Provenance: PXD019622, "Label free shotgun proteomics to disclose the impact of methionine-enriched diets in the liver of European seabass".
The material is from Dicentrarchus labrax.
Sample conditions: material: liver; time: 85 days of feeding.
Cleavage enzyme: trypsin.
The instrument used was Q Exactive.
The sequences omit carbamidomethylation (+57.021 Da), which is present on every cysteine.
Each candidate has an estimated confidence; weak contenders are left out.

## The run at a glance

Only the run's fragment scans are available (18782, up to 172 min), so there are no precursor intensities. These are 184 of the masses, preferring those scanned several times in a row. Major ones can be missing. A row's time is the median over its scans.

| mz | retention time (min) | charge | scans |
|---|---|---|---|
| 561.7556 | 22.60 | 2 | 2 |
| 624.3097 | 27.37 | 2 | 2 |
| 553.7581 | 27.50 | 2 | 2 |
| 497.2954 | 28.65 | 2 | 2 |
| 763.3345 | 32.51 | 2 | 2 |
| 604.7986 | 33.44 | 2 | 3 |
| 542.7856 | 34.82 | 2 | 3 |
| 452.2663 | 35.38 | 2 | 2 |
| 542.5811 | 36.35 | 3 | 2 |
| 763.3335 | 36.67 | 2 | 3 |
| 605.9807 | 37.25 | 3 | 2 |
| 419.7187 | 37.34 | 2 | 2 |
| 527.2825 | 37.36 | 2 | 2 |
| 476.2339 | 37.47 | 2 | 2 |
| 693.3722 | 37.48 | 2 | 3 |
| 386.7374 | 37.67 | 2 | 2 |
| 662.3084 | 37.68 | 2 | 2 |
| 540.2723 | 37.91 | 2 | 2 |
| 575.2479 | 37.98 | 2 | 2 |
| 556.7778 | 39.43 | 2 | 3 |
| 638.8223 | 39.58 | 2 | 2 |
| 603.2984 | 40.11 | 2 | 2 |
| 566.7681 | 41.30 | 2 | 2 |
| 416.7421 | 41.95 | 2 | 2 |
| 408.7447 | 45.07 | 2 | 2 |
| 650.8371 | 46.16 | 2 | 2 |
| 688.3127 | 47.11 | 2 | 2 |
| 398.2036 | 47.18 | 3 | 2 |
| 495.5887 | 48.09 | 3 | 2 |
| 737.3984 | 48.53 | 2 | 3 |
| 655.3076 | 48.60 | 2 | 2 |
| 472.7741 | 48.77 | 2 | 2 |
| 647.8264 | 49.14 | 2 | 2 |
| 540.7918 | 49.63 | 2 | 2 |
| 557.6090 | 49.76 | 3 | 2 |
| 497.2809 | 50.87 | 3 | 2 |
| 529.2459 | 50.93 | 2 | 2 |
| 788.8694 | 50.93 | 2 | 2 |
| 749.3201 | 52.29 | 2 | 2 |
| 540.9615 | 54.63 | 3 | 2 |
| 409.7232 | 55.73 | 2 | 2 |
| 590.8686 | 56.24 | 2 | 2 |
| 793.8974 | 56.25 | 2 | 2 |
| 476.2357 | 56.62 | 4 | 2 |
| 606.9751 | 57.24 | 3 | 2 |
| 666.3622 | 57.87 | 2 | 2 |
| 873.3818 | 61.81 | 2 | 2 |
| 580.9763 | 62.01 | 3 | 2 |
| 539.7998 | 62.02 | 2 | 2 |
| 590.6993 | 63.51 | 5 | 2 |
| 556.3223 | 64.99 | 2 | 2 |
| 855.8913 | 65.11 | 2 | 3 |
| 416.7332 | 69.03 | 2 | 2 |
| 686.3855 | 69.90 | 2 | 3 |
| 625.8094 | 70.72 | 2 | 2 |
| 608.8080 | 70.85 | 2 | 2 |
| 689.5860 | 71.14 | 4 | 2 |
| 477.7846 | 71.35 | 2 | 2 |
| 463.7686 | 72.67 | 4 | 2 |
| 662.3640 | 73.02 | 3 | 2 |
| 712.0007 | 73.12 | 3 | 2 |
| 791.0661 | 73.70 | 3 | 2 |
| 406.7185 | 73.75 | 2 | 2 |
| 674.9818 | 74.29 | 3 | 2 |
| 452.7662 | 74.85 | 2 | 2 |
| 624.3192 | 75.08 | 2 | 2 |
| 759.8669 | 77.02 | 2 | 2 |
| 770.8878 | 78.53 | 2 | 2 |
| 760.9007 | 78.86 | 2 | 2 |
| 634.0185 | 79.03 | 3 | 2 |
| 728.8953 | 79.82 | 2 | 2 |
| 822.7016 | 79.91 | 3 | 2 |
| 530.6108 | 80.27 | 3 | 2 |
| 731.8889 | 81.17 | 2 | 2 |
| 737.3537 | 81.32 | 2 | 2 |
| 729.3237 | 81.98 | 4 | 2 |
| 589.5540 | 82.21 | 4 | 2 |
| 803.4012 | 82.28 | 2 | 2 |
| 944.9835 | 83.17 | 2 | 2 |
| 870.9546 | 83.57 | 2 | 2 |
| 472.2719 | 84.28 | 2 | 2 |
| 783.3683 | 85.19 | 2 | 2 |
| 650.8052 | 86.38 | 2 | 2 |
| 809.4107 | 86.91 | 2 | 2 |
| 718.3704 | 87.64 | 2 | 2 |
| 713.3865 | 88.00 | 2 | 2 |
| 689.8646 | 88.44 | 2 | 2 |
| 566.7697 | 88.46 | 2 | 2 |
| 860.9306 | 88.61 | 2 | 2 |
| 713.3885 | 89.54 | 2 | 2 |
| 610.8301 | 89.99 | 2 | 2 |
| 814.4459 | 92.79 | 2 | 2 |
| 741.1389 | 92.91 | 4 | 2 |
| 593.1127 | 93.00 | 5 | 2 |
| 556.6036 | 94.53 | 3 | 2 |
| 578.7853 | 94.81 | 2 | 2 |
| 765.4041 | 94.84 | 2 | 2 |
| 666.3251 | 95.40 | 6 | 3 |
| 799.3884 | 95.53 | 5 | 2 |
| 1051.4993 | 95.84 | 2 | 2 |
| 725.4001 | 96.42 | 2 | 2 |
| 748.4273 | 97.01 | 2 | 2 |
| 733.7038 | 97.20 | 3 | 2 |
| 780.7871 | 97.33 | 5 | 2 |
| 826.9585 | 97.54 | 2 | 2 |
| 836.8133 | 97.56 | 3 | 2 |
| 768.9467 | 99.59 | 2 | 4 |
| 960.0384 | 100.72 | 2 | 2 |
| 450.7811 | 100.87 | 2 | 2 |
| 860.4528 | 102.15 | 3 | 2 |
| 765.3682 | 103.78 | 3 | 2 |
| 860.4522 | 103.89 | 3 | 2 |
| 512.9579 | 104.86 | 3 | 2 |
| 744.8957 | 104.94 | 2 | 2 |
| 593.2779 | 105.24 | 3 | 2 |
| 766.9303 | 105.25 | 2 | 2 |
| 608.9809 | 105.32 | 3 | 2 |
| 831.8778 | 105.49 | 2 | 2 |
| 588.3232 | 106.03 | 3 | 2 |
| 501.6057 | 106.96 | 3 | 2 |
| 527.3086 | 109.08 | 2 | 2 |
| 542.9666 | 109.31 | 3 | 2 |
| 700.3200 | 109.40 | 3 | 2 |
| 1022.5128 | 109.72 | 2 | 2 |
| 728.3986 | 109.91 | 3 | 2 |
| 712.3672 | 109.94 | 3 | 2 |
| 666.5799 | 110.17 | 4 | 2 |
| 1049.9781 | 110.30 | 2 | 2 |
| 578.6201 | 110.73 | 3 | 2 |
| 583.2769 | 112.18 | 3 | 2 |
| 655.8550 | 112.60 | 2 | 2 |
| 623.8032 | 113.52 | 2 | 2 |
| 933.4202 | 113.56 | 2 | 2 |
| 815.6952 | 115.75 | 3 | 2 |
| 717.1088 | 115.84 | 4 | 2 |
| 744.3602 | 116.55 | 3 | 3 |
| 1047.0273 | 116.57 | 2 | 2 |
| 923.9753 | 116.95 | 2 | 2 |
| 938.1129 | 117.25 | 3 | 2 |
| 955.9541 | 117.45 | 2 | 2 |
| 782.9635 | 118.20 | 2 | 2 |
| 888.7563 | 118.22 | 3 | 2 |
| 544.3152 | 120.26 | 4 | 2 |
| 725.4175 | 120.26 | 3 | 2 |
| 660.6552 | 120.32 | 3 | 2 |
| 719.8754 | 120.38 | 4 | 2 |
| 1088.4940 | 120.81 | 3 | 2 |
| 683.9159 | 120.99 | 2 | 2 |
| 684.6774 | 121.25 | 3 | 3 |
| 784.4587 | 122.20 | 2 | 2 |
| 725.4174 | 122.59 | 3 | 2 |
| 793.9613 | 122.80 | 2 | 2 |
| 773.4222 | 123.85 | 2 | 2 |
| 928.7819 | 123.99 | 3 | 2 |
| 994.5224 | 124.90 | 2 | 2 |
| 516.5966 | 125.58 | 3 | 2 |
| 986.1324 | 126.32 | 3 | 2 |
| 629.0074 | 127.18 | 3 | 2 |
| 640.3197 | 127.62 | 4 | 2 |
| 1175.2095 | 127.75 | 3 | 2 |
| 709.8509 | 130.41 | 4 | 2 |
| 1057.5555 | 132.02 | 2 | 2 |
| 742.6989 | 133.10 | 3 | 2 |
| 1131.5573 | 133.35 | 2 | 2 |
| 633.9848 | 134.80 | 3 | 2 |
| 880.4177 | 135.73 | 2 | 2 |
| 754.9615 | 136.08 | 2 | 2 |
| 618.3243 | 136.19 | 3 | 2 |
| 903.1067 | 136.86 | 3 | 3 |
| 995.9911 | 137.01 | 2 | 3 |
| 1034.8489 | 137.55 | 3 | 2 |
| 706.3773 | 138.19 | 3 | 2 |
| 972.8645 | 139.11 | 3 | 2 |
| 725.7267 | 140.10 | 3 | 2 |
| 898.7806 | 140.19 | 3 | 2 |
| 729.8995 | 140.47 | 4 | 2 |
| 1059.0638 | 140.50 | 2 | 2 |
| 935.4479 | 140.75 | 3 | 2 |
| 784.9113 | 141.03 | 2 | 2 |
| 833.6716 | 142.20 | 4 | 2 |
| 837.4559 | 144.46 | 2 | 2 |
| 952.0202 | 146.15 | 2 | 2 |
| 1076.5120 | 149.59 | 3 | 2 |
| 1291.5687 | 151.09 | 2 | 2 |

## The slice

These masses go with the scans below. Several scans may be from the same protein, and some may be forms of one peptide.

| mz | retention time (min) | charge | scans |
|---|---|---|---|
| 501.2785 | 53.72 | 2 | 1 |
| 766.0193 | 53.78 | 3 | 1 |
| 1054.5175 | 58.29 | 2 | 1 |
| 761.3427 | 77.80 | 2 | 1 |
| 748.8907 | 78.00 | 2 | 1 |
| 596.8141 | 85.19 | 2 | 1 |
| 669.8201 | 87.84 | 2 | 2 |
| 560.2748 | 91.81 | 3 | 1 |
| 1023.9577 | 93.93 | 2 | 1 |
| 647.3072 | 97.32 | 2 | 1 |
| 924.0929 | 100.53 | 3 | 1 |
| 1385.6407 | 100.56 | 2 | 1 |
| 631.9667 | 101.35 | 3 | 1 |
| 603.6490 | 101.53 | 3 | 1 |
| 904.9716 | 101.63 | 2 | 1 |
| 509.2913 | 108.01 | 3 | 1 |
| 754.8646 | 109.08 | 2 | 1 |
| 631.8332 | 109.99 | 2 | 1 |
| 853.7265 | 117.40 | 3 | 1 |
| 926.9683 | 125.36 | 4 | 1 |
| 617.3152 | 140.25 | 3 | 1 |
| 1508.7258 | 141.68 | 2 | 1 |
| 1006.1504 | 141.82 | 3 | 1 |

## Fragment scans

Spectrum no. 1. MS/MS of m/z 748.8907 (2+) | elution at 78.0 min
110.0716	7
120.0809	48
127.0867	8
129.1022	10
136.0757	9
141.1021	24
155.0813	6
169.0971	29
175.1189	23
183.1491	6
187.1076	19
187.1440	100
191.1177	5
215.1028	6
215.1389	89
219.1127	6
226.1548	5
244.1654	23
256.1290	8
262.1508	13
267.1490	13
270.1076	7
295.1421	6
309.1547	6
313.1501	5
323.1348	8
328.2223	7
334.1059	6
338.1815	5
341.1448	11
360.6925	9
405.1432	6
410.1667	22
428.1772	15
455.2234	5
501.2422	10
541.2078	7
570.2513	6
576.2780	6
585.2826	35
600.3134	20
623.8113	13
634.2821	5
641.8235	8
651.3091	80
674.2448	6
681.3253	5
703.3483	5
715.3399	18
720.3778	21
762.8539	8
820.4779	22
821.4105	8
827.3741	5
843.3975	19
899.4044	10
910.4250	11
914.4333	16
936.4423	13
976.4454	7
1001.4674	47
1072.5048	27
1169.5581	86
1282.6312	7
Marked peaks:
175.1189: y1+
338.1815: y2+
501.2422: y3+
600.3134: y4+
715.3399: y5+
843.3975: y6+
914.4333: y7+
1001.4674: y8+
1072.5048: y9+
1169.5581: y10+
585.2826: y10++
1282.6312: y11+
641.8235: y11++
215.1389: b2+
328.2223: b3+
576.2780: y10-H2O++
187.1440: a2+
141.1021: internal PA-CO
169.0971: internal PA
187.1076: internal DV-CO
215.1028: internal DV
256.1290: internal PAS
455.2234: internal PASAQ
570.2513: internal PASAQD
136.0757: immonium Y
First choice: TILPASAQDVYYR
Probability: 99%
Alternative assignments: none
Source protein: Dolichyl-diphosphooligosaccharide--protein glycosyltransferase subunit 1 (rpn1, A0A8C4HS16)

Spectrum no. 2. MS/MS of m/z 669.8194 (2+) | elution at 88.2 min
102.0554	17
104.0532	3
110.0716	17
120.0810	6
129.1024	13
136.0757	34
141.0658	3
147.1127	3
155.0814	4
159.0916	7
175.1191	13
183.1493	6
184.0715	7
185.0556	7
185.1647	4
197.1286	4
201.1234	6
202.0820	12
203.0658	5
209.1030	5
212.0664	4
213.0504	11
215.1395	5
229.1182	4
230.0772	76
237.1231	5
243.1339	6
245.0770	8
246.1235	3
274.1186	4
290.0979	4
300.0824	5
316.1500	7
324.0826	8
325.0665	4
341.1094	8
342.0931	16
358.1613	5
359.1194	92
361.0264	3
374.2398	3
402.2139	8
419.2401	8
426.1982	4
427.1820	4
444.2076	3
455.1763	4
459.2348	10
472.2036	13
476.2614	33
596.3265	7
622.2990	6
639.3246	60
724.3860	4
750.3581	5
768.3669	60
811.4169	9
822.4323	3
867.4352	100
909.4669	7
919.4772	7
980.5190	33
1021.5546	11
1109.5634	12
Marked peaks:
175.1191: y1+
419.2401: y3+
476.2614: y4+
639.3246: y5+
768.3669: y6+
867.4352: y7+
980.5190: y8+
1109.5634: y9+
230.0772: b2+
359.1194: b3+
472.2036: b4+
402.2139: y3-NH3+
459.2348: y4-NH3+
622.2990: y5-NH3+
750.3581: y6-H2O+
212.0664: b2-H2O+
213.0504: b2-NH3+
341.1094: b3-H2O+
342.0931: b3-NH3+
455.1763: b4-NH3+
202.0820: a2+
444.2076: a4+
155.0814: internal GP
201.1234: internal VE-CO
215.1395: internal EI-CO
229.1182: internal VE
243.1339: internal EI
245.0770: internal DE
358.1613: internal DEI
102.0554: immonium E
120.0810: immonium F
136.0757: immonium Y
First choice: NDEIVEYGPFR
Probability: 99%
Alternative assignments: none
Source protein: Dolichyl-diphosphooligosaccharide--protein glycosyltransferase subunit 1 (rpn1, A0A8C4HS16)

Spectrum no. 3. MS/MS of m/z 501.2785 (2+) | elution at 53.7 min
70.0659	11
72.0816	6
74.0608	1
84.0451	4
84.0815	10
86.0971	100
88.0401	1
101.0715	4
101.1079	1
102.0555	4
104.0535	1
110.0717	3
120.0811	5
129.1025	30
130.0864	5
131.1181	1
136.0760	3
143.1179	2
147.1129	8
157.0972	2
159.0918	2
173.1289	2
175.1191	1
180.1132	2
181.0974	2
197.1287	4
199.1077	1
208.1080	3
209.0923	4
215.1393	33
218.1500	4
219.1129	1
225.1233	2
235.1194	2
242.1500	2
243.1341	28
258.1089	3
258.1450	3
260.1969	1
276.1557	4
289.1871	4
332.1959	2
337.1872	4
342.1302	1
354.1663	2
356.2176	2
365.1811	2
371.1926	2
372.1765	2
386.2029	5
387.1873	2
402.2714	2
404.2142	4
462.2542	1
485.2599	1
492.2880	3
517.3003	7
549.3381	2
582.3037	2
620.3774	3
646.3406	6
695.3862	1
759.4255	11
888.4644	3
Marked peaks:
147.1129: y1+
276.1557: y2+
404.2142: y3+
517.3003: y4+
646.3406: y5+
759.4255: y6+
888.4644: y7+
243.1341: b2+
356.2176: b3+
485.2599: b4+
129.1025: y1-H2O+
130.0864: y1-NH3+
258.1450: y2-H2O+
386.2029: y3-H2O+
387.1873: y3-NH3+
225.1233: b2-H2O+
215.1393: a2+
242.1500: internal IQ
258.1089: internal QE
354.1663: internal ELE-H2O
371.1926: internal EIQ
372.1765: internal ELE
84.0451: immonium E-H2O
84.0815: immonium K-NH3
86.0971: immonium L/I
101.0715: immonium Q
101.1079: immonium K
102.0555: immonium E
First choice: IELEIQEK
Probability: 99%
Alternative assignments: none
Source protein: Leucine--tRNA ligase, cytoplasmic (LOC127363473, A0A8C4GK88)

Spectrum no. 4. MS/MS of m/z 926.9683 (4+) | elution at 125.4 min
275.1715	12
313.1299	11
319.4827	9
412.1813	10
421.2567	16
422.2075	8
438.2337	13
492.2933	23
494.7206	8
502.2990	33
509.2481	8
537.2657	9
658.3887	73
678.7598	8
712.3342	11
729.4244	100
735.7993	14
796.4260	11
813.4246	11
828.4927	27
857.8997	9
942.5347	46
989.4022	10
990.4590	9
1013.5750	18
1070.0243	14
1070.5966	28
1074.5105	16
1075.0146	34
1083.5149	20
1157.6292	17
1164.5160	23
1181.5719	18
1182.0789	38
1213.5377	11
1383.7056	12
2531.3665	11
Marked peaks: no assignments
First choice: unknown

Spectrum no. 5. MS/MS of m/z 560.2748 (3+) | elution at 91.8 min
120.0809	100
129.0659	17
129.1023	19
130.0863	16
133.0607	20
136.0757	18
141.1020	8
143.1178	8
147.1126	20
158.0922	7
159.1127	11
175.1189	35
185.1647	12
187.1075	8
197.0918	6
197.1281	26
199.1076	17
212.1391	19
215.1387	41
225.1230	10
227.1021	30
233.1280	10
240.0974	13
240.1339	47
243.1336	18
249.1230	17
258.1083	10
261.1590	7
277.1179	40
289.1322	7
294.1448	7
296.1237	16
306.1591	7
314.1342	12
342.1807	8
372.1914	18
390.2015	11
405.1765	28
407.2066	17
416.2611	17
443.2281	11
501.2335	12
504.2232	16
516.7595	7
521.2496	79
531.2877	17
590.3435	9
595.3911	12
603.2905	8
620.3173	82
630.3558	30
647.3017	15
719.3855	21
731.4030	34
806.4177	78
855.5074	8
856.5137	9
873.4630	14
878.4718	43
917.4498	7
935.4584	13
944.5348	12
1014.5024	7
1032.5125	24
Marked peaks:
175.1189: y1+
306.1591: y2+
407.2066: y3+
521.2496: y4+
620.3173: y5+
719.3855: y6+
806.4177: y7+
935.4584: y8+
1032.5125: y9+
516.7595: y9++
243.1336: b2+
390.2015: b3+
647.3017: b5+
158.0922: y1-NH3+
289.1322: y2-NH3+
504.2232: y4-NH3+
603.2905: y5-NH3+
917.4498: y8-H2O+
1014.5024: y9-H2O+
225.1230: b2-H2O+
372.1914: b3-H2O+
501.2335: b4-H2O+
215.1387: a2+
159.1127: internal SV-CO
187.1075: internal SV
199.1076: internal PE-CO
227.1021: internal PE
240.0974: internal EQ-H2O
249.1230: internal FE-CO
258.1083: internal EQ
261.1590: internal IF
277.1179: internal FE
296.1237: internal PES-H2O
314.1342: internal PES
405.1765: internal FEQ
120.0809: immonium F
First choice: EIFEQPESVVNTMR
Probability: 99%
Alternative assignments: none
Source protein: glutamine--fructose-6-phosphate transaminase (isomerizing) (A0A8P4K3S6)

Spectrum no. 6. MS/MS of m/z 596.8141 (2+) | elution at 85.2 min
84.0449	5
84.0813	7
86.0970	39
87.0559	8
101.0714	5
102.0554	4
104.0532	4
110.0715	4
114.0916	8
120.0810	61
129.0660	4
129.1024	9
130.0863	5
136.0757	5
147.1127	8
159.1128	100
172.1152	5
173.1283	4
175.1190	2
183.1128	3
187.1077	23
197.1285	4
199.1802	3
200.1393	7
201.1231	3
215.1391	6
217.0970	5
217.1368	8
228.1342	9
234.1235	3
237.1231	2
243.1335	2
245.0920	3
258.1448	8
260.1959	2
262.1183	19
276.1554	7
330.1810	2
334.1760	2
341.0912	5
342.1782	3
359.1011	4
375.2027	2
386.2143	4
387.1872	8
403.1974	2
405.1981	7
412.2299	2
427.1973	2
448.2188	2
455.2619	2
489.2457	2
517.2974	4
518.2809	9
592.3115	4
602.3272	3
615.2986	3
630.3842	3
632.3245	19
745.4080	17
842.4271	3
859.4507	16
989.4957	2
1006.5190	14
Marked peaks:
147.1127: y1+
276.1554: y2+
405.1981: y3+
518.2809: y4+
632.3245: y5+
745.4080: y6+
859.4507: y7+
1006.5190: y8+
187.1077: b2+
334.1760: b3+
448.2188: b4+
129.1024: y1-H2O+
130.0863: y1-NH3+
258.1448: y2-H2O+
387.1872: y3-H2O+
615.2986: y5-NH3+
842.4271: y7-NH3+
989.4957: y8-NH3+
159.1128: a2+
200.1393: internal NI-CO
215.1391: internal LE-CO
228.1342: internal NI
234.1235: internal FN-CO
243.1335: internal LE
262.1183: internal FN
342.1782: internal NIN
375.2027: internal FNI
455.2619: internal NINL
489.2457: internal FNIN
84.0449: immonium E-H2O
84.0813: immonium K-NH3
86.0970: immonium L/I
87.0559: immonium N
102.0554: immonium E
120.0810: immonium F
First choice: SVFNINLEEK
Probability: 99%
Alternative assignments: none
Source protein: Leucine--tRNA ligase, cytoplasmic (LOC127363473, A0A8C4GK88)

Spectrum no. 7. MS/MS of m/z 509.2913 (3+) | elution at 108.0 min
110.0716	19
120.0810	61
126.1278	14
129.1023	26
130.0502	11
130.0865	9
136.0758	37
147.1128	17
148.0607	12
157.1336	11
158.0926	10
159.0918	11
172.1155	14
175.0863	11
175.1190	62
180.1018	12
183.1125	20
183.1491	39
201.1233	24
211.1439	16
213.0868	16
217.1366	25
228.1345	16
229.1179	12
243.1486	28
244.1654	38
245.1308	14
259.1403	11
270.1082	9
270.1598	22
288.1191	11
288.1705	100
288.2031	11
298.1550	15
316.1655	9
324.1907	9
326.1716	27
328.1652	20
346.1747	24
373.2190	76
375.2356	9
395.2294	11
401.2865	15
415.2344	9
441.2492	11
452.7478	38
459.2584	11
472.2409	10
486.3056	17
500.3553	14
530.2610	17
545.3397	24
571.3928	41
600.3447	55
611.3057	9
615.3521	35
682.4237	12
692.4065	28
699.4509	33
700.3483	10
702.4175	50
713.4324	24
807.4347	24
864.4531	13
Marked peaks:
175.1190: y1+
373.2190: y3+
486.3056: y4+
600.3447: y5+
713.4324: y6+
229.1179: b2+
700.3483: b7+
158.0926: y1-NH3+
259.1403: y2-NH3+
324.1907: b3-H2O+
395.2294: b4-H2O+
611.3057: b6-H2O+
201.1233: a2+
270.1082: internal ASE-H2O
288.1191: internal ASE
First choice: EVLASEALLNIPTR
Probability: 99%
Alternative assignments: none
Source protein: CWF19-like protein 1 (cwf19l1, A0A8C4HAU5)

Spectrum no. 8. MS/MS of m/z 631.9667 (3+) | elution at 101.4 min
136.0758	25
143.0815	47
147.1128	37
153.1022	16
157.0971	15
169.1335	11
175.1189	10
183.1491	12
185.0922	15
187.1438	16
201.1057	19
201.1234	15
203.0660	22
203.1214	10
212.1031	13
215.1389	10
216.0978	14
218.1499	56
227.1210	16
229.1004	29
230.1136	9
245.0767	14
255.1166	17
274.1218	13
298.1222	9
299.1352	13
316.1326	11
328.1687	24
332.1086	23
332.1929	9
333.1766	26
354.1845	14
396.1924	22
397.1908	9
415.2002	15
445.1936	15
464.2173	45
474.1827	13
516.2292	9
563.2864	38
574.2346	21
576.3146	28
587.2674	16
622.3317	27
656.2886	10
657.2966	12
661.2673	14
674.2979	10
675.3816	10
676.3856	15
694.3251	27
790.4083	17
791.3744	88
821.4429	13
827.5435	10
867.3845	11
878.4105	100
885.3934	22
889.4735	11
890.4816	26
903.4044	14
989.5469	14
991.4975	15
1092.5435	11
Marked peaks:
147.1128: y1+
218.1499: y2+
333.1766: y3+
464.2173: y4+
563.2864: y5+
694.3251: y6+
791.3744: y7+
396.1924: y7++
878.4105: y8+
991.4975: y9+
1092.5435: y10+
143.0815: b2+
230.1136: b3+
474.1827: b5+
587.2674: b6+
674.2979: b7+
903.4044: b9+
201.1234: y2-NH3+
212.1031: b3-H2O+
656.2886: b7-H2O+
885.3934: b9-H2O+
157.0971: internal SP-CO
185.0922: internal SP
187.1438: internal TI-CO
201.1057: internal PM-CO
203.0660: internal SD
215.1389: internal TI
216.0978: internal SQ
229.1004: internal PM
245.0767: internal DE
298.1222: internal SPM-H2O
316.1326: internal SPM
328.1687: internal PMV
332.1086: internal SDE
415.2002: internal SPMV
445.1936: internal SDEL
574.2346: internal PMVMD
First choice: AASDELSQTISPMVMDAK
Probability: 99%
Alternative assignments: none
Source protein: Vinculin (LOC127373107, A0A8P4KPX5)

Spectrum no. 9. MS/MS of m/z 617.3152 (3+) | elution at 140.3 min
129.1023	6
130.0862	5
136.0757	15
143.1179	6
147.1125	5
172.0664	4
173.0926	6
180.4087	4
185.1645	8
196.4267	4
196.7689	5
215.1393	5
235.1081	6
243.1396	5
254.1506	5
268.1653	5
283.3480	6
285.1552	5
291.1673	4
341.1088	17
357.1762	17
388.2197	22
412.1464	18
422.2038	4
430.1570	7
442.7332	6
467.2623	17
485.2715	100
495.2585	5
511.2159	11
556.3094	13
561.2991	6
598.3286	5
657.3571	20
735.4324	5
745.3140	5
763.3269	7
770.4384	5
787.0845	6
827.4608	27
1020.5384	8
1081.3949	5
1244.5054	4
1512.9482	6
Marked peaks:
147.1125: y1+
291.1673: y3+
388.2197: y4+
485.2715: y5+
243.1396: y5++
556.3094: y6+
657.3571: y7+
770.4384: y8+
827.4608: y9+
430.1570: b4+
763.3269: b7+
129.1023: y1-H2O+
130.0862: y1-NH3+
467.2623: y5-H2O+
341.1088: b3-H2O+
412.1464: b4-H2O+
511.2159: b5-H2O+
745.3140: b7-H2O+
173.0926: internal TA
215.1393: internal LT
235.1081: internal YA
285.1552: internal NAV
495.2585: internal YAFL
136.0757: immonium Y
First choice: EDNAVYAFLGLTAPPGSK
Probability: 99%
Alternative assignments: none
Source protein: SH3 domain-binding glutamic acid-rich-like protein (A0A8C4HU80)

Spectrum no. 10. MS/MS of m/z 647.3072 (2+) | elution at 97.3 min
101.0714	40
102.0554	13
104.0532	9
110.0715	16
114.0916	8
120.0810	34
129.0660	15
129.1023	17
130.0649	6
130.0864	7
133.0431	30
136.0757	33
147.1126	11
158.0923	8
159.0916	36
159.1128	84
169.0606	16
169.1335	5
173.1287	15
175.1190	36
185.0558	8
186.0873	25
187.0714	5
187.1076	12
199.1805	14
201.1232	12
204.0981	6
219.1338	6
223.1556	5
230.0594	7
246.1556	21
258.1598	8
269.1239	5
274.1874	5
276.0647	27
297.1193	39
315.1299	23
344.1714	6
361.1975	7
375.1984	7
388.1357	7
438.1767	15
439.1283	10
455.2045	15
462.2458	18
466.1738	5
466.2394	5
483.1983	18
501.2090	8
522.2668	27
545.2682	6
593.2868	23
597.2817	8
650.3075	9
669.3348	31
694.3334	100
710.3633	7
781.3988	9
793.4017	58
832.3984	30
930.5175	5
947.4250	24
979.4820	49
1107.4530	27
Marked peaks:
175.1190: y1+
361.1975: y2+
462.2458: y3+
593.2868: y4+
694.3334: y5+
793.4017: y6+
979.4820: y7+
187.0714: b2+
315.1299: b3+
501.2090: b4+
158.0923: y1-NH3+
344.1714: y2-NH3+
545.2682: y8-H2O++
169.0606: b2-H2O+
297.1193: b3-H2O+
483.1983: b4-H2O+
102.0554: a1+
101.0714: immonium Q
104.0532: immonium M
159.0916: immonium W
First choice: EGQWVTMTWR
Probability: 99%
Alternative assignments: none
Source protein: long-chain-fatty-acid--CoA ligase (A0A8C4IAZ8)

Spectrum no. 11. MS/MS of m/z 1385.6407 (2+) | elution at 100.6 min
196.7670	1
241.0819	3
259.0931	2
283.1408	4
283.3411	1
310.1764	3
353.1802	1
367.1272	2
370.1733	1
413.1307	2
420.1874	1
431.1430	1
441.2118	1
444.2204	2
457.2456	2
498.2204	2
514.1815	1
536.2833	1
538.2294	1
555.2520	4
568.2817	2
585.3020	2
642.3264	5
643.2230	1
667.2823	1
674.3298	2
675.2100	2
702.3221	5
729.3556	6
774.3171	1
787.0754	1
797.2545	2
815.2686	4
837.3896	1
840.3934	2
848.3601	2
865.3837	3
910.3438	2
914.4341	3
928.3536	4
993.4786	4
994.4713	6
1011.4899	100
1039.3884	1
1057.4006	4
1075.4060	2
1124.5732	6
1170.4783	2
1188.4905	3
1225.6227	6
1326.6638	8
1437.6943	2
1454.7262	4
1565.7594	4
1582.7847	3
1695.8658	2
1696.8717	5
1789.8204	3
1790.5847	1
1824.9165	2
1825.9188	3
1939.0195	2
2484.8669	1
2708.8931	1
Marked peaks:
310.1764: y2+
457.2456: y3+
585.3020: y4+
642.3264: y5+
729.3556: y6+
914.4341: y8+
1011.4899: y9+
1124.5732: y10+
1225.6227: y11+
1326.6638: y12+
1454.7262: y13+
1582.7847: y14+
1695.8658: y15+
1824.9165: y16+
431.1430: b4+
675.2100: b6+
1075.4060: b10+
1188.4905: b11+
568.2817: y4-NH3+
840.3934: y7-NH3+
993.4786: y9-H2O+
994.4713: y9-NH3+
1437.6943: y13-NH3+
1565.7594: y14-NH3+
413.1307: b4-H2O+
815.2686: b8-H2O+
928.3536: b9-H2O+
1057.4006: b10-H2O+
1170.4783: b11-H2O+
241.0819: internal EE-H2O
259.0931: internal EE
283.1408: internal PGQ
370.1733: internal PGQS
420.1874: internal SGQF
555.2520: internal PGQSGQ
1825.9188: y16+ isotope
First choice: GDEEEDGTLELQQTTIPGQSGQFYK
Probability: 99%
Alternative assignments: none
Source protein: Dolichyl-diphosphooligosaccharide--protein glycosyltransferase subunit 1 (rpn1, A0A8C4HS16)

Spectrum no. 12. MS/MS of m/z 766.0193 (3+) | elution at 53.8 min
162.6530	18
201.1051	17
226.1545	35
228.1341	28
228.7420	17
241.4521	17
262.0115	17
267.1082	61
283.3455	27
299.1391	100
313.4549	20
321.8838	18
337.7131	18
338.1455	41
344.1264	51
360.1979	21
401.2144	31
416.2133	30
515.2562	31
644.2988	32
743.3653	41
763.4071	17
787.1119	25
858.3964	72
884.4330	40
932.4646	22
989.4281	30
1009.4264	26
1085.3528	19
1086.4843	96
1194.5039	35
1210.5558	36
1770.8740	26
Marked peaks:
401.2144: y3+
515.2562: y4+
644.2988: y5+
743.3653: y6+
858.3964: y7+
989.4281: y8+
1086.4843: y9+
1210.5558: b10+
299.1391: a2+
226.1545: internal PK
344.1264: internal PMD
First choice: YYPKPTETTEPMDVENPER
Probability: 90%
Alternative assignments: none
Source protein: Signal transducer and activator of transcription (stat1a, A0A8C4GH99)

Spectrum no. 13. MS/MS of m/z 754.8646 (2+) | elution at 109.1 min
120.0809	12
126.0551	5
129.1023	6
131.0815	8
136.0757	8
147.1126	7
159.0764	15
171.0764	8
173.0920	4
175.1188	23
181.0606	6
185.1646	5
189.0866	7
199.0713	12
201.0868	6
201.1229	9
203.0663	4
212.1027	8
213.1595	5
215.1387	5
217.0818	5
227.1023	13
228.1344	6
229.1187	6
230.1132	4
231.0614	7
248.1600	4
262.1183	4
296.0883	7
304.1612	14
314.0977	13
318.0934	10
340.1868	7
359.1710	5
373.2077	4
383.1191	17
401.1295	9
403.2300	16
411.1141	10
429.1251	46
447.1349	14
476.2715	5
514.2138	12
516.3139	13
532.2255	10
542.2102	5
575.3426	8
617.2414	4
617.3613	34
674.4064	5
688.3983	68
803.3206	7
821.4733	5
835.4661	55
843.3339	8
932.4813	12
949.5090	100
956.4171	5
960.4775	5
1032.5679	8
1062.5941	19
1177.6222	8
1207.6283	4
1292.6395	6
Marked peaks:
175.1188: y1+
304.1612: y2+
403.2300: y3+
516.3139: y4+
617.3613: y5+
688.3983: y6+
835.4661: y7+
949.5090: y8+
1062.5941: y9+
1177.6222: y10+
1292.6395: y11+
217.0818: b2+
447.1349: b4+
932.4813: y8-NH3+
199.0713: b2-H2O+
314.0977: b3-H2O+
429.1251: b4-H2O+
542.2102: b5-H2O+
803.3206: b7-H2O+
189.0866: a2+
173.0920: internal AT
185.1646: internal LV-CO
201.1229: internal DI-CO
203.0663: internal SD
213.1595: internal LV
215.1387: internal TL
228.1344: internal IN
229.1187: internal DI
231.0614: internal DD
262.1183: internal NF
318.0934: internal SDD
120.0809: immonium F
First choice: ESDDINFATLVER
Probability: 99%
Alternative assignments: none
Source protein: glutamine--fructose-6-phosphate transaminase (isomerizing) (A0A8P4K3S6)

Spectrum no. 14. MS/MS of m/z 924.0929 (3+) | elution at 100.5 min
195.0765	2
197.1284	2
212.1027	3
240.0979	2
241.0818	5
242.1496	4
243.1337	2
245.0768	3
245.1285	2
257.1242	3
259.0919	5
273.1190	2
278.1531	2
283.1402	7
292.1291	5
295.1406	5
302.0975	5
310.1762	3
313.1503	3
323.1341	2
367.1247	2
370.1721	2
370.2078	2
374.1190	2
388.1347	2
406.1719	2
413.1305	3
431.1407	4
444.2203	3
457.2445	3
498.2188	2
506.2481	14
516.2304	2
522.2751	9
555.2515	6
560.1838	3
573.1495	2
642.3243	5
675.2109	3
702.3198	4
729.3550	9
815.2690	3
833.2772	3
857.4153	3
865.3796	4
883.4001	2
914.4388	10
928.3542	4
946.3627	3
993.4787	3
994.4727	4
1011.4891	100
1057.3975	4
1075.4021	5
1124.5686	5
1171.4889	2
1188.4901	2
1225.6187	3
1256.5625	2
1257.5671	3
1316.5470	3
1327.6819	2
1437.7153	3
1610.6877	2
The same neutral mass as scan 11, in a different charge state and at about the same time. The peaks in common include scan 11's y2+, y3+, y5+, y6+, y8+, y9+, y10+ and y11+.
Marked peaks:
310.1762: y2+
457.2445: y3+
642.3243: y5+
729.3550: y6+
857.4153: y7+
914.4388: y8+
1011.4891: y9+
506.2481: y9++
1124.5686: y10+
1225.6187: y11+
302.0975: b3+
431.1407: b4+
560.1838: b5+
675.2109: b6+
833.2772: b8+
946.3627: b9+
1075.4021: b10+
1188.4901: b11+
1316.5470: b12+
313.1503: y5-NH3++
993.4787: y9-H2O+
413.1305: b4-H2O+
815.2690: b8-H2O+
928.3542: b9-H2O+
1057.3975: b10-H2O+
241.0818: internal EE-H2O
242.1496: internal LQ
243.1337: internal LE
245.0768: internal DE
257.1242: internal QQ
259.0919: internal EE
273.1190: internal GQS
283.1402: internal PGQ
370.1721: internal PGQS
370.2078: internal LQQ
374.1190: internal DEE
388.1347: internal EEE
555.2515: internal PGQSGQ
First choice: GDEEEDGTLELQQTTIPGQSGQFYK
Probability: 99%
Alternative assignments: none
Source protein: Dolichyl-diphosphooligosaccharide--protein glycosyltransferase subunit 1 (rpn1, A0A8C4HS16)

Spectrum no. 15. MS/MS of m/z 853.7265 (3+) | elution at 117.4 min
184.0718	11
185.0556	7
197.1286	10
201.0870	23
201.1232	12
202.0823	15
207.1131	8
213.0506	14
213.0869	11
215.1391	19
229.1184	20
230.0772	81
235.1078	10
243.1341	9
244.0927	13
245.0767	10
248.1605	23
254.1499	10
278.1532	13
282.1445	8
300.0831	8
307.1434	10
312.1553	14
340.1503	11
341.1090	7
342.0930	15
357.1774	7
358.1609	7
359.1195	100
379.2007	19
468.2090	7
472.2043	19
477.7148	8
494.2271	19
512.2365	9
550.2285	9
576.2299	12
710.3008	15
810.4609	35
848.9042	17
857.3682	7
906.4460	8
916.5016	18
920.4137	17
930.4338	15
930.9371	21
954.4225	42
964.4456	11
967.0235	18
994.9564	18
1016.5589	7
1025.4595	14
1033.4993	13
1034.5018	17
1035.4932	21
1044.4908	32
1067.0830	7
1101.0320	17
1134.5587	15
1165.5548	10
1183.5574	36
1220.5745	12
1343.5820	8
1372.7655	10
Relative to scan 2, this peptide measures about 1220.53 Da heavier. Recurring here: scan 2's b2+, b3+ and b4+.
Marked peaks:
278.1532: y2+
379.2007: y3+
494.2271: y4+
710.3008: y6+
857.3682: y7+
954.4225: y8+
477.7148: y8++
1025.4595: y9+
848.9042: y15++
930.4338: y16++
994.9564: y17++
1044.4908: y18++
1101.0320: y19++
1165.5548: y20++
230.0772: b2+
359.1195: b3+
472.2043: b4+
1035.4932: y18-H2O++
213.0506: b2-NH3+
341.1090: b3-H2O+
342.0930: b3-NH3+
202.0823: a2+
201.1232: internal VE-CO
207.1131: internal FS-CO
215.1391: internal EI-CO
229.1184: internal VE
235.1078: internal FS
243.1341: internal EI
245.0767: internal DE
340.1503: internal DEI-H2O
358.1609: internal DEI
576.2299: internal PFSED
930.9371: y16++ isotope
First choice: NDEIVEYGPFRDVAPFSEDTMK
Probability: 99%
Alternative assignments: none
Source protein: Dolichyl-diphosphooligosaccharide--protein glycosyltransferase subunit 1 (rpn1, A0A8C4HS16)

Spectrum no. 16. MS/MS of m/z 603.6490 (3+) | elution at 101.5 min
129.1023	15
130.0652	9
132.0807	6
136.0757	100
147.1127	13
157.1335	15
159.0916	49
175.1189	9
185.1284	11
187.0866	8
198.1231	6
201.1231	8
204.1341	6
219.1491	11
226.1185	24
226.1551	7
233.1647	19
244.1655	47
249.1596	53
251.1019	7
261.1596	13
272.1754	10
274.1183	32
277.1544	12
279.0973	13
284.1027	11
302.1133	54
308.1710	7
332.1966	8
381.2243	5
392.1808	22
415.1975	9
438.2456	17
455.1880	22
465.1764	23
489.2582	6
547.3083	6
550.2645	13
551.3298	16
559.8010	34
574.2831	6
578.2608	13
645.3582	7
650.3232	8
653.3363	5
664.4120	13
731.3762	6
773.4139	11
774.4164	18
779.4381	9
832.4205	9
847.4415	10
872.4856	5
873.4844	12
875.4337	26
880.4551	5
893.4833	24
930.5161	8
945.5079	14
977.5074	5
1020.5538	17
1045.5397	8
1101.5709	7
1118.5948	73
Marked peaks:
147.1127: y1+
244.1655: y2+
381.2243: y3+
438.2456: y4+
551.3298: y5+
664.4120: y6+
779.4381: y7+
893.4833: y8+
1118.5948: y10+
559.8010: y10++
277.1544: b2+
392.1808: b3+
578.2608: b4+
129.1023: y1-H2O+
226.1551: y2-H2O+
1101.5709: y10-NH3+
249.1596: a2+
550.2645: a4+
198.1231: internal PQ-CO
226.1185: internal PQ
251.1019: internal YD-CO
274.1183: internal DW-CO
279.0973: internal YD
302.1133: internal DW
308.1710: internal LGH
415.1975: internal DWI
455.1880: internal PQND
465.1764: internal YDW
136.0757: immonium Y
159.0916: immonium W
First choice: IYDWIPQNDLLGHPK
Probability: 99%
Alternative assignments: none
Source protein: a variant or close relative of UDP-glucuronosyltransferase (A0A8C4DCV4)
Probable co-eluting peptide: ALFVQDELLR, 2+, precursor 602.34. Ions: y1+ 175.1189, b2+ 185.1284, b3+ 332.1966, y5+ 645.3582, y6+ 773.4139, y7+ 872.4856

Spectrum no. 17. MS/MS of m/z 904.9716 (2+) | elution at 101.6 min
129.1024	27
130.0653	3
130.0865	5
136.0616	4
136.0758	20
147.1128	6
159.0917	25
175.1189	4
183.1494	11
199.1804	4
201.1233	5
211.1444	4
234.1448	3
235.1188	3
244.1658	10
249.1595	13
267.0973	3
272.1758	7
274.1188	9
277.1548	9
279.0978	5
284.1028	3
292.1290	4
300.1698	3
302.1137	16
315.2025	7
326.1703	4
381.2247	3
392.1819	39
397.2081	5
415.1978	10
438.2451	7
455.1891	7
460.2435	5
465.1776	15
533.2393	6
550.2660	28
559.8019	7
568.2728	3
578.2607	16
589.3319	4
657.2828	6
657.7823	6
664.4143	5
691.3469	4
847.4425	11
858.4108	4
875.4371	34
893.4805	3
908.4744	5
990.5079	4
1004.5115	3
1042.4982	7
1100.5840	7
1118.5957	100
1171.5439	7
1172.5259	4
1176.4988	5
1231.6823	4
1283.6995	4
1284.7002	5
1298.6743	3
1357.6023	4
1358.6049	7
Same neutral mass as scan 16, in a different charge state and at about the same time. The peaks in common include scan 16's y1+, y2+, y3+, y4+, y6+, y8+, y10+ and y10++.
Marked peaks:
147.1128: y1+
244.1658: y2+
381.2247: y3+
438.2451: y4+
664.4143: y6+
893.4805: y8+
1118.5957: y10+
559.8019: y10++
1231.6823: y11+
277.1548: b2+
392.1819: b3+
578.2607: b4+
691.3469: b5+
129.1024: y1-H2O+
130.0865: y1-NH3+
1004.5115: y9-NH3+
1100.5840: y10-H2O+
249.1595: a2+
550.2660: a4+
183.1494: internal IP-CO
211.1444: internal IP
235.1188: internal HP
272.1758: internal WI-CO
274.1188: internal DW-CO
279.0978: internal YD
300.1698: internal WI
302.1137: internal DW
415.1978: internal DWI
455.1891: internal PQND
465.1776: internal YDW
568.2728: internal PQNDL
136.0758: immonium Y
159.0917: immonium W
First choice: IYDWIPQNDLLGHPK
Probability: 99%
Alternative assignments: none
Source protein: a variant or close relative of UDP-glucuronosyltransferase (A0A8C4DCV4)

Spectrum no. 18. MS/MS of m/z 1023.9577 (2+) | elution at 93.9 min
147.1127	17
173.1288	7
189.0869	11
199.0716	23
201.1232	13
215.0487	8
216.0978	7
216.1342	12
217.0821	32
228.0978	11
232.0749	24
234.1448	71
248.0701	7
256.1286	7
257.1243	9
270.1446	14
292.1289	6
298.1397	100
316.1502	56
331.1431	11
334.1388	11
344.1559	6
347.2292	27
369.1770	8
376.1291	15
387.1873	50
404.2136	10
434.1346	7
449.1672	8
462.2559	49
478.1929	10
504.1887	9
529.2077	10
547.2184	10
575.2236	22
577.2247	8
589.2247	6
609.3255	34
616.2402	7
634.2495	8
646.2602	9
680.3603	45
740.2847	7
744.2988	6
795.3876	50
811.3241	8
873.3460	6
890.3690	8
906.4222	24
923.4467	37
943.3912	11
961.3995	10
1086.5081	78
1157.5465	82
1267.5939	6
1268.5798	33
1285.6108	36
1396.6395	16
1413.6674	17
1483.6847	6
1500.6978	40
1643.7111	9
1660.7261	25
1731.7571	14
Marked peaks:
147.1127: y1+
234.1448: y2+
347.2292: y3+
462.2559: y4+
609.3255: y5+
680.3603: y6+
795.3876: y7+
923.4467: y8+
1086.5081: y9+
1157.5465: y10+
1285.6108: y11+
1413.6674: y12+
1500.6978: y13+
1660.7261: y14+
1731.7571: y15+
217.0821: b2+
316.1502: b3+
387.1873: b4+
547.2184: b5+
634.2495: b6+
890.3690: b8+
961.3995: b9+
216.1342: y2-H2O+
906.4222: y8-NH3+
1267.5939: y11-H2O+
1268.5798: y11-NH3+
1396.6395: y12-NH3+
1643.7111: y14-NH3+
199.0716: b2-H2O+
298.1397: b3-H2O+
369.1770: b4-H2O+
529.2077: b5-H2O+
616.2402: b6-H2O+
744.2988: b7-H2O+
873.3460: b8-NH3+
943.3912: b9-H2O+
189.0869: a2+
173.1288: internal TV-CO
201.1232: internal TV
216.0978: internal SQ
232.0749: internal AC
248.0701: internal CS
257.1243: internal QQ
292.1289: internal YQ
331.1431: internal VAC
334.1388: internal DAF
344.1559: internal SQQ
376.1291: internal CSQ
449.1672: internal DAFD
478.1929: internal AYQD
504.1887: internal CSQQ
First choice: DTVACSQQAYQDAFDISK
Probability: 99%
Alternative assignments: none
Source protein: Tyrosine 3-monooxygenase/tryptophan 5-monooxygenase activation protein, beta polypeptide a (ywhaba, A0A8C4EZF2)

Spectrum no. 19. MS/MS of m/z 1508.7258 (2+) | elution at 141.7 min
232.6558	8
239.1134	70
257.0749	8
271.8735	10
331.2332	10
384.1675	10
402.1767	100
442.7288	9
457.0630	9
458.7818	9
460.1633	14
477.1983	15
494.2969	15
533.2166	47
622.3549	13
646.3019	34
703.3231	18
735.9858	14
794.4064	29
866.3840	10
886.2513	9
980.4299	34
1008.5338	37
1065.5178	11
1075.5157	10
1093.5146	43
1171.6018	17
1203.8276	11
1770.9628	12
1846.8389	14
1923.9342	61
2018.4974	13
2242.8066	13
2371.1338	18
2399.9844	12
Marked peaks:
331.2332: y3+
494.2969: y4+
622.3549: y5+
794.4064: y7+
1008.5338: y9+
1171.6018: y10+
1923.9342: y16+
2371.1338: y20+
239.1134: b2+
402.1767: b3+
533.2166: b4+
646.3019: b5+
703.3231: b6+
866.3840: b7+
980.4299: b8+
1093.5146: b9+
384.1675: b3-H2O+
1065.5178: a9+
477.1983: internal PSYE
First choice: THYMIGYNLPSYEYLYTLGDQYALK
Probability: 99%
Alternative assignments: none
Source protein: Dolichyl-diphosphooligosaccharide--protein glycosyltransferase subunit 1 (rpn1, A0A8C4HS16)

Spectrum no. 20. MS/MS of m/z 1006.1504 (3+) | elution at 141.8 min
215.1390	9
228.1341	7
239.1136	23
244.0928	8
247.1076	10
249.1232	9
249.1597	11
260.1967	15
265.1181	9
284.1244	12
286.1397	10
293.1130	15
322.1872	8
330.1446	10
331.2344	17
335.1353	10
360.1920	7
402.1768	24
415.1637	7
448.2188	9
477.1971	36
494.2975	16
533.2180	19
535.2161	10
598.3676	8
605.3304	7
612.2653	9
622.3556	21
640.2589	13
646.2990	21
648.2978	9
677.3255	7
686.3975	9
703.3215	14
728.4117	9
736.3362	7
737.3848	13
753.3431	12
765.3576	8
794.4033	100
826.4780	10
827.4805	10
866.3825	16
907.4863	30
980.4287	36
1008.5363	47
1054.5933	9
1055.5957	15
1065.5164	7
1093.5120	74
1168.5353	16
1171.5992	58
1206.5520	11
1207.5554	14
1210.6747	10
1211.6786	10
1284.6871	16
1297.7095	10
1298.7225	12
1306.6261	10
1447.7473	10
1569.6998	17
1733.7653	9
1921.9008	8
Same neutral mass as scan 19, in a different charge state and at about the same time. The peaks in common include that scan's b8+, b9+, y3+, y4+, y5+, y7+, y9+ and y10+.
Marked peaks:
260.1967: y2+
331.2344: y3+
494.2975: y4+
622.3556: y5+
737.3848: y6+
794.4033: y7+
907.4863: y8+
1008.5363: y9+
1171.5992: y10+
1284.6871: y11+
1447.7473: y12+
239.1136: b2+
402.1768: b3+
533.2180: b4+
646.2990: b5+
703.3215: b6+
866.3825: b7+
980.4287: b8+
1093.5120: b9+
1569.6998: b13+
605.3304: y5-NH3+
360.1920: y6-H2O++
1065.5164: a9+
215.1390: internal TL
228.1341: internal NL
244.0928: internal DQ
247.1076: internal YT-H2O
265.1181: internal YT
286.1397: internal LGD
293.1130: internal YE
335.1353: internal GYN
448.2188: internal IGYN
477.1971: internal PSYE
640.2589: internal PSYEY
753.3431: internal PSYEYL
First choice: THYMIGYNLPSYEYLYTLGDQYALK
Probability: 99%
Alternative assignments: none
Source protein: Dolichyl-diphosphooligosaccharide--protein glycosyltransferase subunit 1 (rpn1, A0A8C4HS16)

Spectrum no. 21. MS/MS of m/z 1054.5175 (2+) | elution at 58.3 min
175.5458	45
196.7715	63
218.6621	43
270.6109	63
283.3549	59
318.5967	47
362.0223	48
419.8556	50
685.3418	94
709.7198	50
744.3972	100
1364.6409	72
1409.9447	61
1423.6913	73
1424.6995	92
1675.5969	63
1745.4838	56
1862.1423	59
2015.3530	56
Marked peaks:
744.3972: y7+
1423.6913: y14+
685.3418: b5+
1364.6409: b12+
1424.6995: y14+ isotope
First choice: NWLRDPNAQPGDAGEQAIR
Probability: 60%
Alternative assignments: another sequence or form (40%)
Source protein: Vinculin (LOC127373107, A0A8P4KPX5), if the peptide is right

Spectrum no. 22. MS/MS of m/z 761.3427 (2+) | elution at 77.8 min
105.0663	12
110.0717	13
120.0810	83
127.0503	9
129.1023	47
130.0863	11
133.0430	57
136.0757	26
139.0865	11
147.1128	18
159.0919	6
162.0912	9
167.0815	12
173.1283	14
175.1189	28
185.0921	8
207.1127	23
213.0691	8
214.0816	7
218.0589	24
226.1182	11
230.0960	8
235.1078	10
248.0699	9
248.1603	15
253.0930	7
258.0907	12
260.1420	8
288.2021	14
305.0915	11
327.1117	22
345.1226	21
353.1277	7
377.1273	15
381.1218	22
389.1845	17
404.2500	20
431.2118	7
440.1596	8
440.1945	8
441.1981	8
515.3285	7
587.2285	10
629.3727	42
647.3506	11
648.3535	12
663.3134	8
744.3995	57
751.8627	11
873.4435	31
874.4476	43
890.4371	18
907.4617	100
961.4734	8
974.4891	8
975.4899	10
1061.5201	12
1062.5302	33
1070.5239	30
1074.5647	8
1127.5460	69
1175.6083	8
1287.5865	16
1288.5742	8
Marked peaks:
175.1189: y1+
288.2021: y2+
515.3285: y4+
629.3727: y5+
744.3995: y6+
907.4617: y7+
1070.5239: y8+
1127.5460: y9+
1287.5865: y10+
235.1078: b2+
890.4371: y7-NH3+
377.1273: b3-H2O+
207.1127: a2+
218.0589: internal CG
248.0699: internal SC
305.0915: internal SCG
381.1218: internal CGY
120.0810: immonium F
133.0430: immonium C(cam)
136.0757: immonium Y
First choice: FSCGYYDNNILR
Probability: 99%
Alternative assignments: none
Source protein: Solute carrier organic anion transporter family member (slco2a1, A0A8C4HX87)
Probable co-eluting peptide: CPSLSTPEGWGVTK, 2+, precursor 759.87. Ions: y1+ 147.1128, y2+ 248.1603, b2+ 258.0907, b3+ 345.1226, y4+ 404.2500, y6+ 647.3506, y8+ 873.4435, y9+ 974.4891, y10+ 1061.5201

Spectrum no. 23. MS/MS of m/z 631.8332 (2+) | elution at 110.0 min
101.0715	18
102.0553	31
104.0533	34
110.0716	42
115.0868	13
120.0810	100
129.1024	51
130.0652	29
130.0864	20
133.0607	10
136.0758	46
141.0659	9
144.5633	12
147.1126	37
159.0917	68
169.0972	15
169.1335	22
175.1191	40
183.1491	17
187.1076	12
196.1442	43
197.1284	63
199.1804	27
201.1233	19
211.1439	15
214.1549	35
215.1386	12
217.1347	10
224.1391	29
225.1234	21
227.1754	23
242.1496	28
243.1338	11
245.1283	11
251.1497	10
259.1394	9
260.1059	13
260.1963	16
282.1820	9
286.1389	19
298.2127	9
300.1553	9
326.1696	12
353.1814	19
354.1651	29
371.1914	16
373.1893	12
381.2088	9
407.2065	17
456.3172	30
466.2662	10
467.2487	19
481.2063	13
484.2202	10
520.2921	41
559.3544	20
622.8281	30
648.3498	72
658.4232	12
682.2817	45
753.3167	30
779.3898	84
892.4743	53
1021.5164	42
Marked peaks:
175.1191: y1+
407.2065: y3+
520.2921: y4+
648.3498: y5+
779.3898: y6+
892.4743: y7+
1021.5164: y8+
242.1496: b2+
371.1914: b3+
259.1394: y2-NH3+
224.1391: b2-H2O+
225.1234: b2-NH3+
353.1814: b3-H2O+
354.1651: b3-NH3+
466.2662: b4-H2O+
467.2487: b4-NH3+
101.0715: a1+
214.1549: a2+
622.8281: precursor-H2O++
373.1893: internal LMQ
102.0553: immonium E
104.0533: immonium M
First choice: QLELMQIMTR
Probability: 99%
Alternative assignments: none
Source protein: Caspase-3 (CASP3, A0A8C4H3N6)

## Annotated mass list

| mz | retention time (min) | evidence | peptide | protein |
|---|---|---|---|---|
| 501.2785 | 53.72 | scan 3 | IELEIQEK | Leucine--tRNA ligase, cytoplasmic (A0A8C4GK88) |
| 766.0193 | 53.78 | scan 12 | YYPKPTETTEPMDVENPER | stat1a |
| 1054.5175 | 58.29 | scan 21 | NWLRDPNAQPGDAGEQAIR (uncertain) | Vinculin (A0A8P4KPX5), if the peptide is right |
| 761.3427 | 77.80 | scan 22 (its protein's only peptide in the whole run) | FSCGYYDNNILR | slco2a1 (rests on one peptide) |
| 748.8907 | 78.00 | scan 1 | TILPASAQDVYYR | rpn1 |
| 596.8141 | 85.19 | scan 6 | SVFNINLEEK | Leucine--tRNA ligase, cytoplasmic (A0A8C4GK88) |
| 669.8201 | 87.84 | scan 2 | NDEIVEYGPFR | rpn1 |
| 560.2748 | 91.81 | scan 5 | EIFEQPESVVNTMR | glutamine--fructose-6-phosphate transaminase (isomerizing) (A0A8P4K3S6) |
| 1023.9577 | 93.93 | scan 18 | DTVACSQQAYQDAFDISK | ywhaba |
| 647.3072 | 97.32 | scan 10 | EGQWVTMTWR | long-chain-fatty-acid--CoA ligase (A0A8C4IAZ8) |
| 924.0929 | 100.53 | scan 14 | GDEEEDGTLELQQTTIPGQSGQFYK | rpn1 |
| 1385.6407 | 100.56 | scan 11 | GDEEEDGTLELQQTTIPGQSGQFYK | rpn1 |
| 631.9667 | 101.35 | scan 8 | AASDELSQTISPMVMDAK | Vinculin (A0A8P4KPX5) |
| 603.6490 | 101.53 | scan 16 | IYDWIPQNDLLGHPK | a variant or close relative of UDP-glucuronosyltransferase (A0A8C4DCV4) |
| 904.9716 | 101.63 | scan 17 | IYDWIPQNDLLGHPK | a variant or close relative of UDP-glucuronosyltransferase (A0A8C4DCV4) |
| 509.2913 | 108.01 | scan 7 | EVLASEALLNIPTR | cwf19l1 |
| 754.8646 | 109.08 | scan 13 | ESDDINFATLVER | glutamine--fructose-6-phosphate transaminase (isomerizing) (A0A8P4K3S6) |
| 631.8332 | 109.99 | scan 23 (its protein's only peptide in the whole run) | QLELMQIMTR | CASP3 (rests on one peptide) |
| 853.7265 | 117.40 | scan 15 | NDEIVEYGPFRDVAPFSEDTMK | rpn1 |
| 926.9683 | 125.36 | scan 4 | not assigned | - |
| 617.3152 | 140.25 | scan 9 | EDNAVYAFLGLTAPPGSK | SH3 domain-binding glutamic acid-rich-like protein (A0A8C4HU80) |
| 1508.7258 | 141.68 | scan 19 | THYMIGYNLPSYEYLYTLGDQYALK | rpn1 |
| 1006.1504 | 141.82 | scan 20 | THYMIGYNLPSYEYLYTLGDQYALK | rpn1 |

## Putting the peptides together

- Scans 1, 2, 11, 14, 15, 19 and 20: 5 peptides of Dolichyl-diphosphooligosaccharide--protein glycosyltransferase subunit 1 (rpn1, A0A8C4HS16). These scans cover residues 87-111, 191-212, 279-291 and 325-349 of its 604 residues.
- Scans 3 and 6: 2 peptides of Leucine--tRNA ligase, cytoplasmic (LOC127363473, A0A8C4GK88). These scans cover residues 125-132 and 1262-1271 of its 1293 residues.
- Scans 5 and 13: 2 peptides of glutamine--fructose-6-phosphate transaminase (isomerizing) (A0A8P4K3S6). These scans cover residues 164-176 and 352-365 of its 705 residues.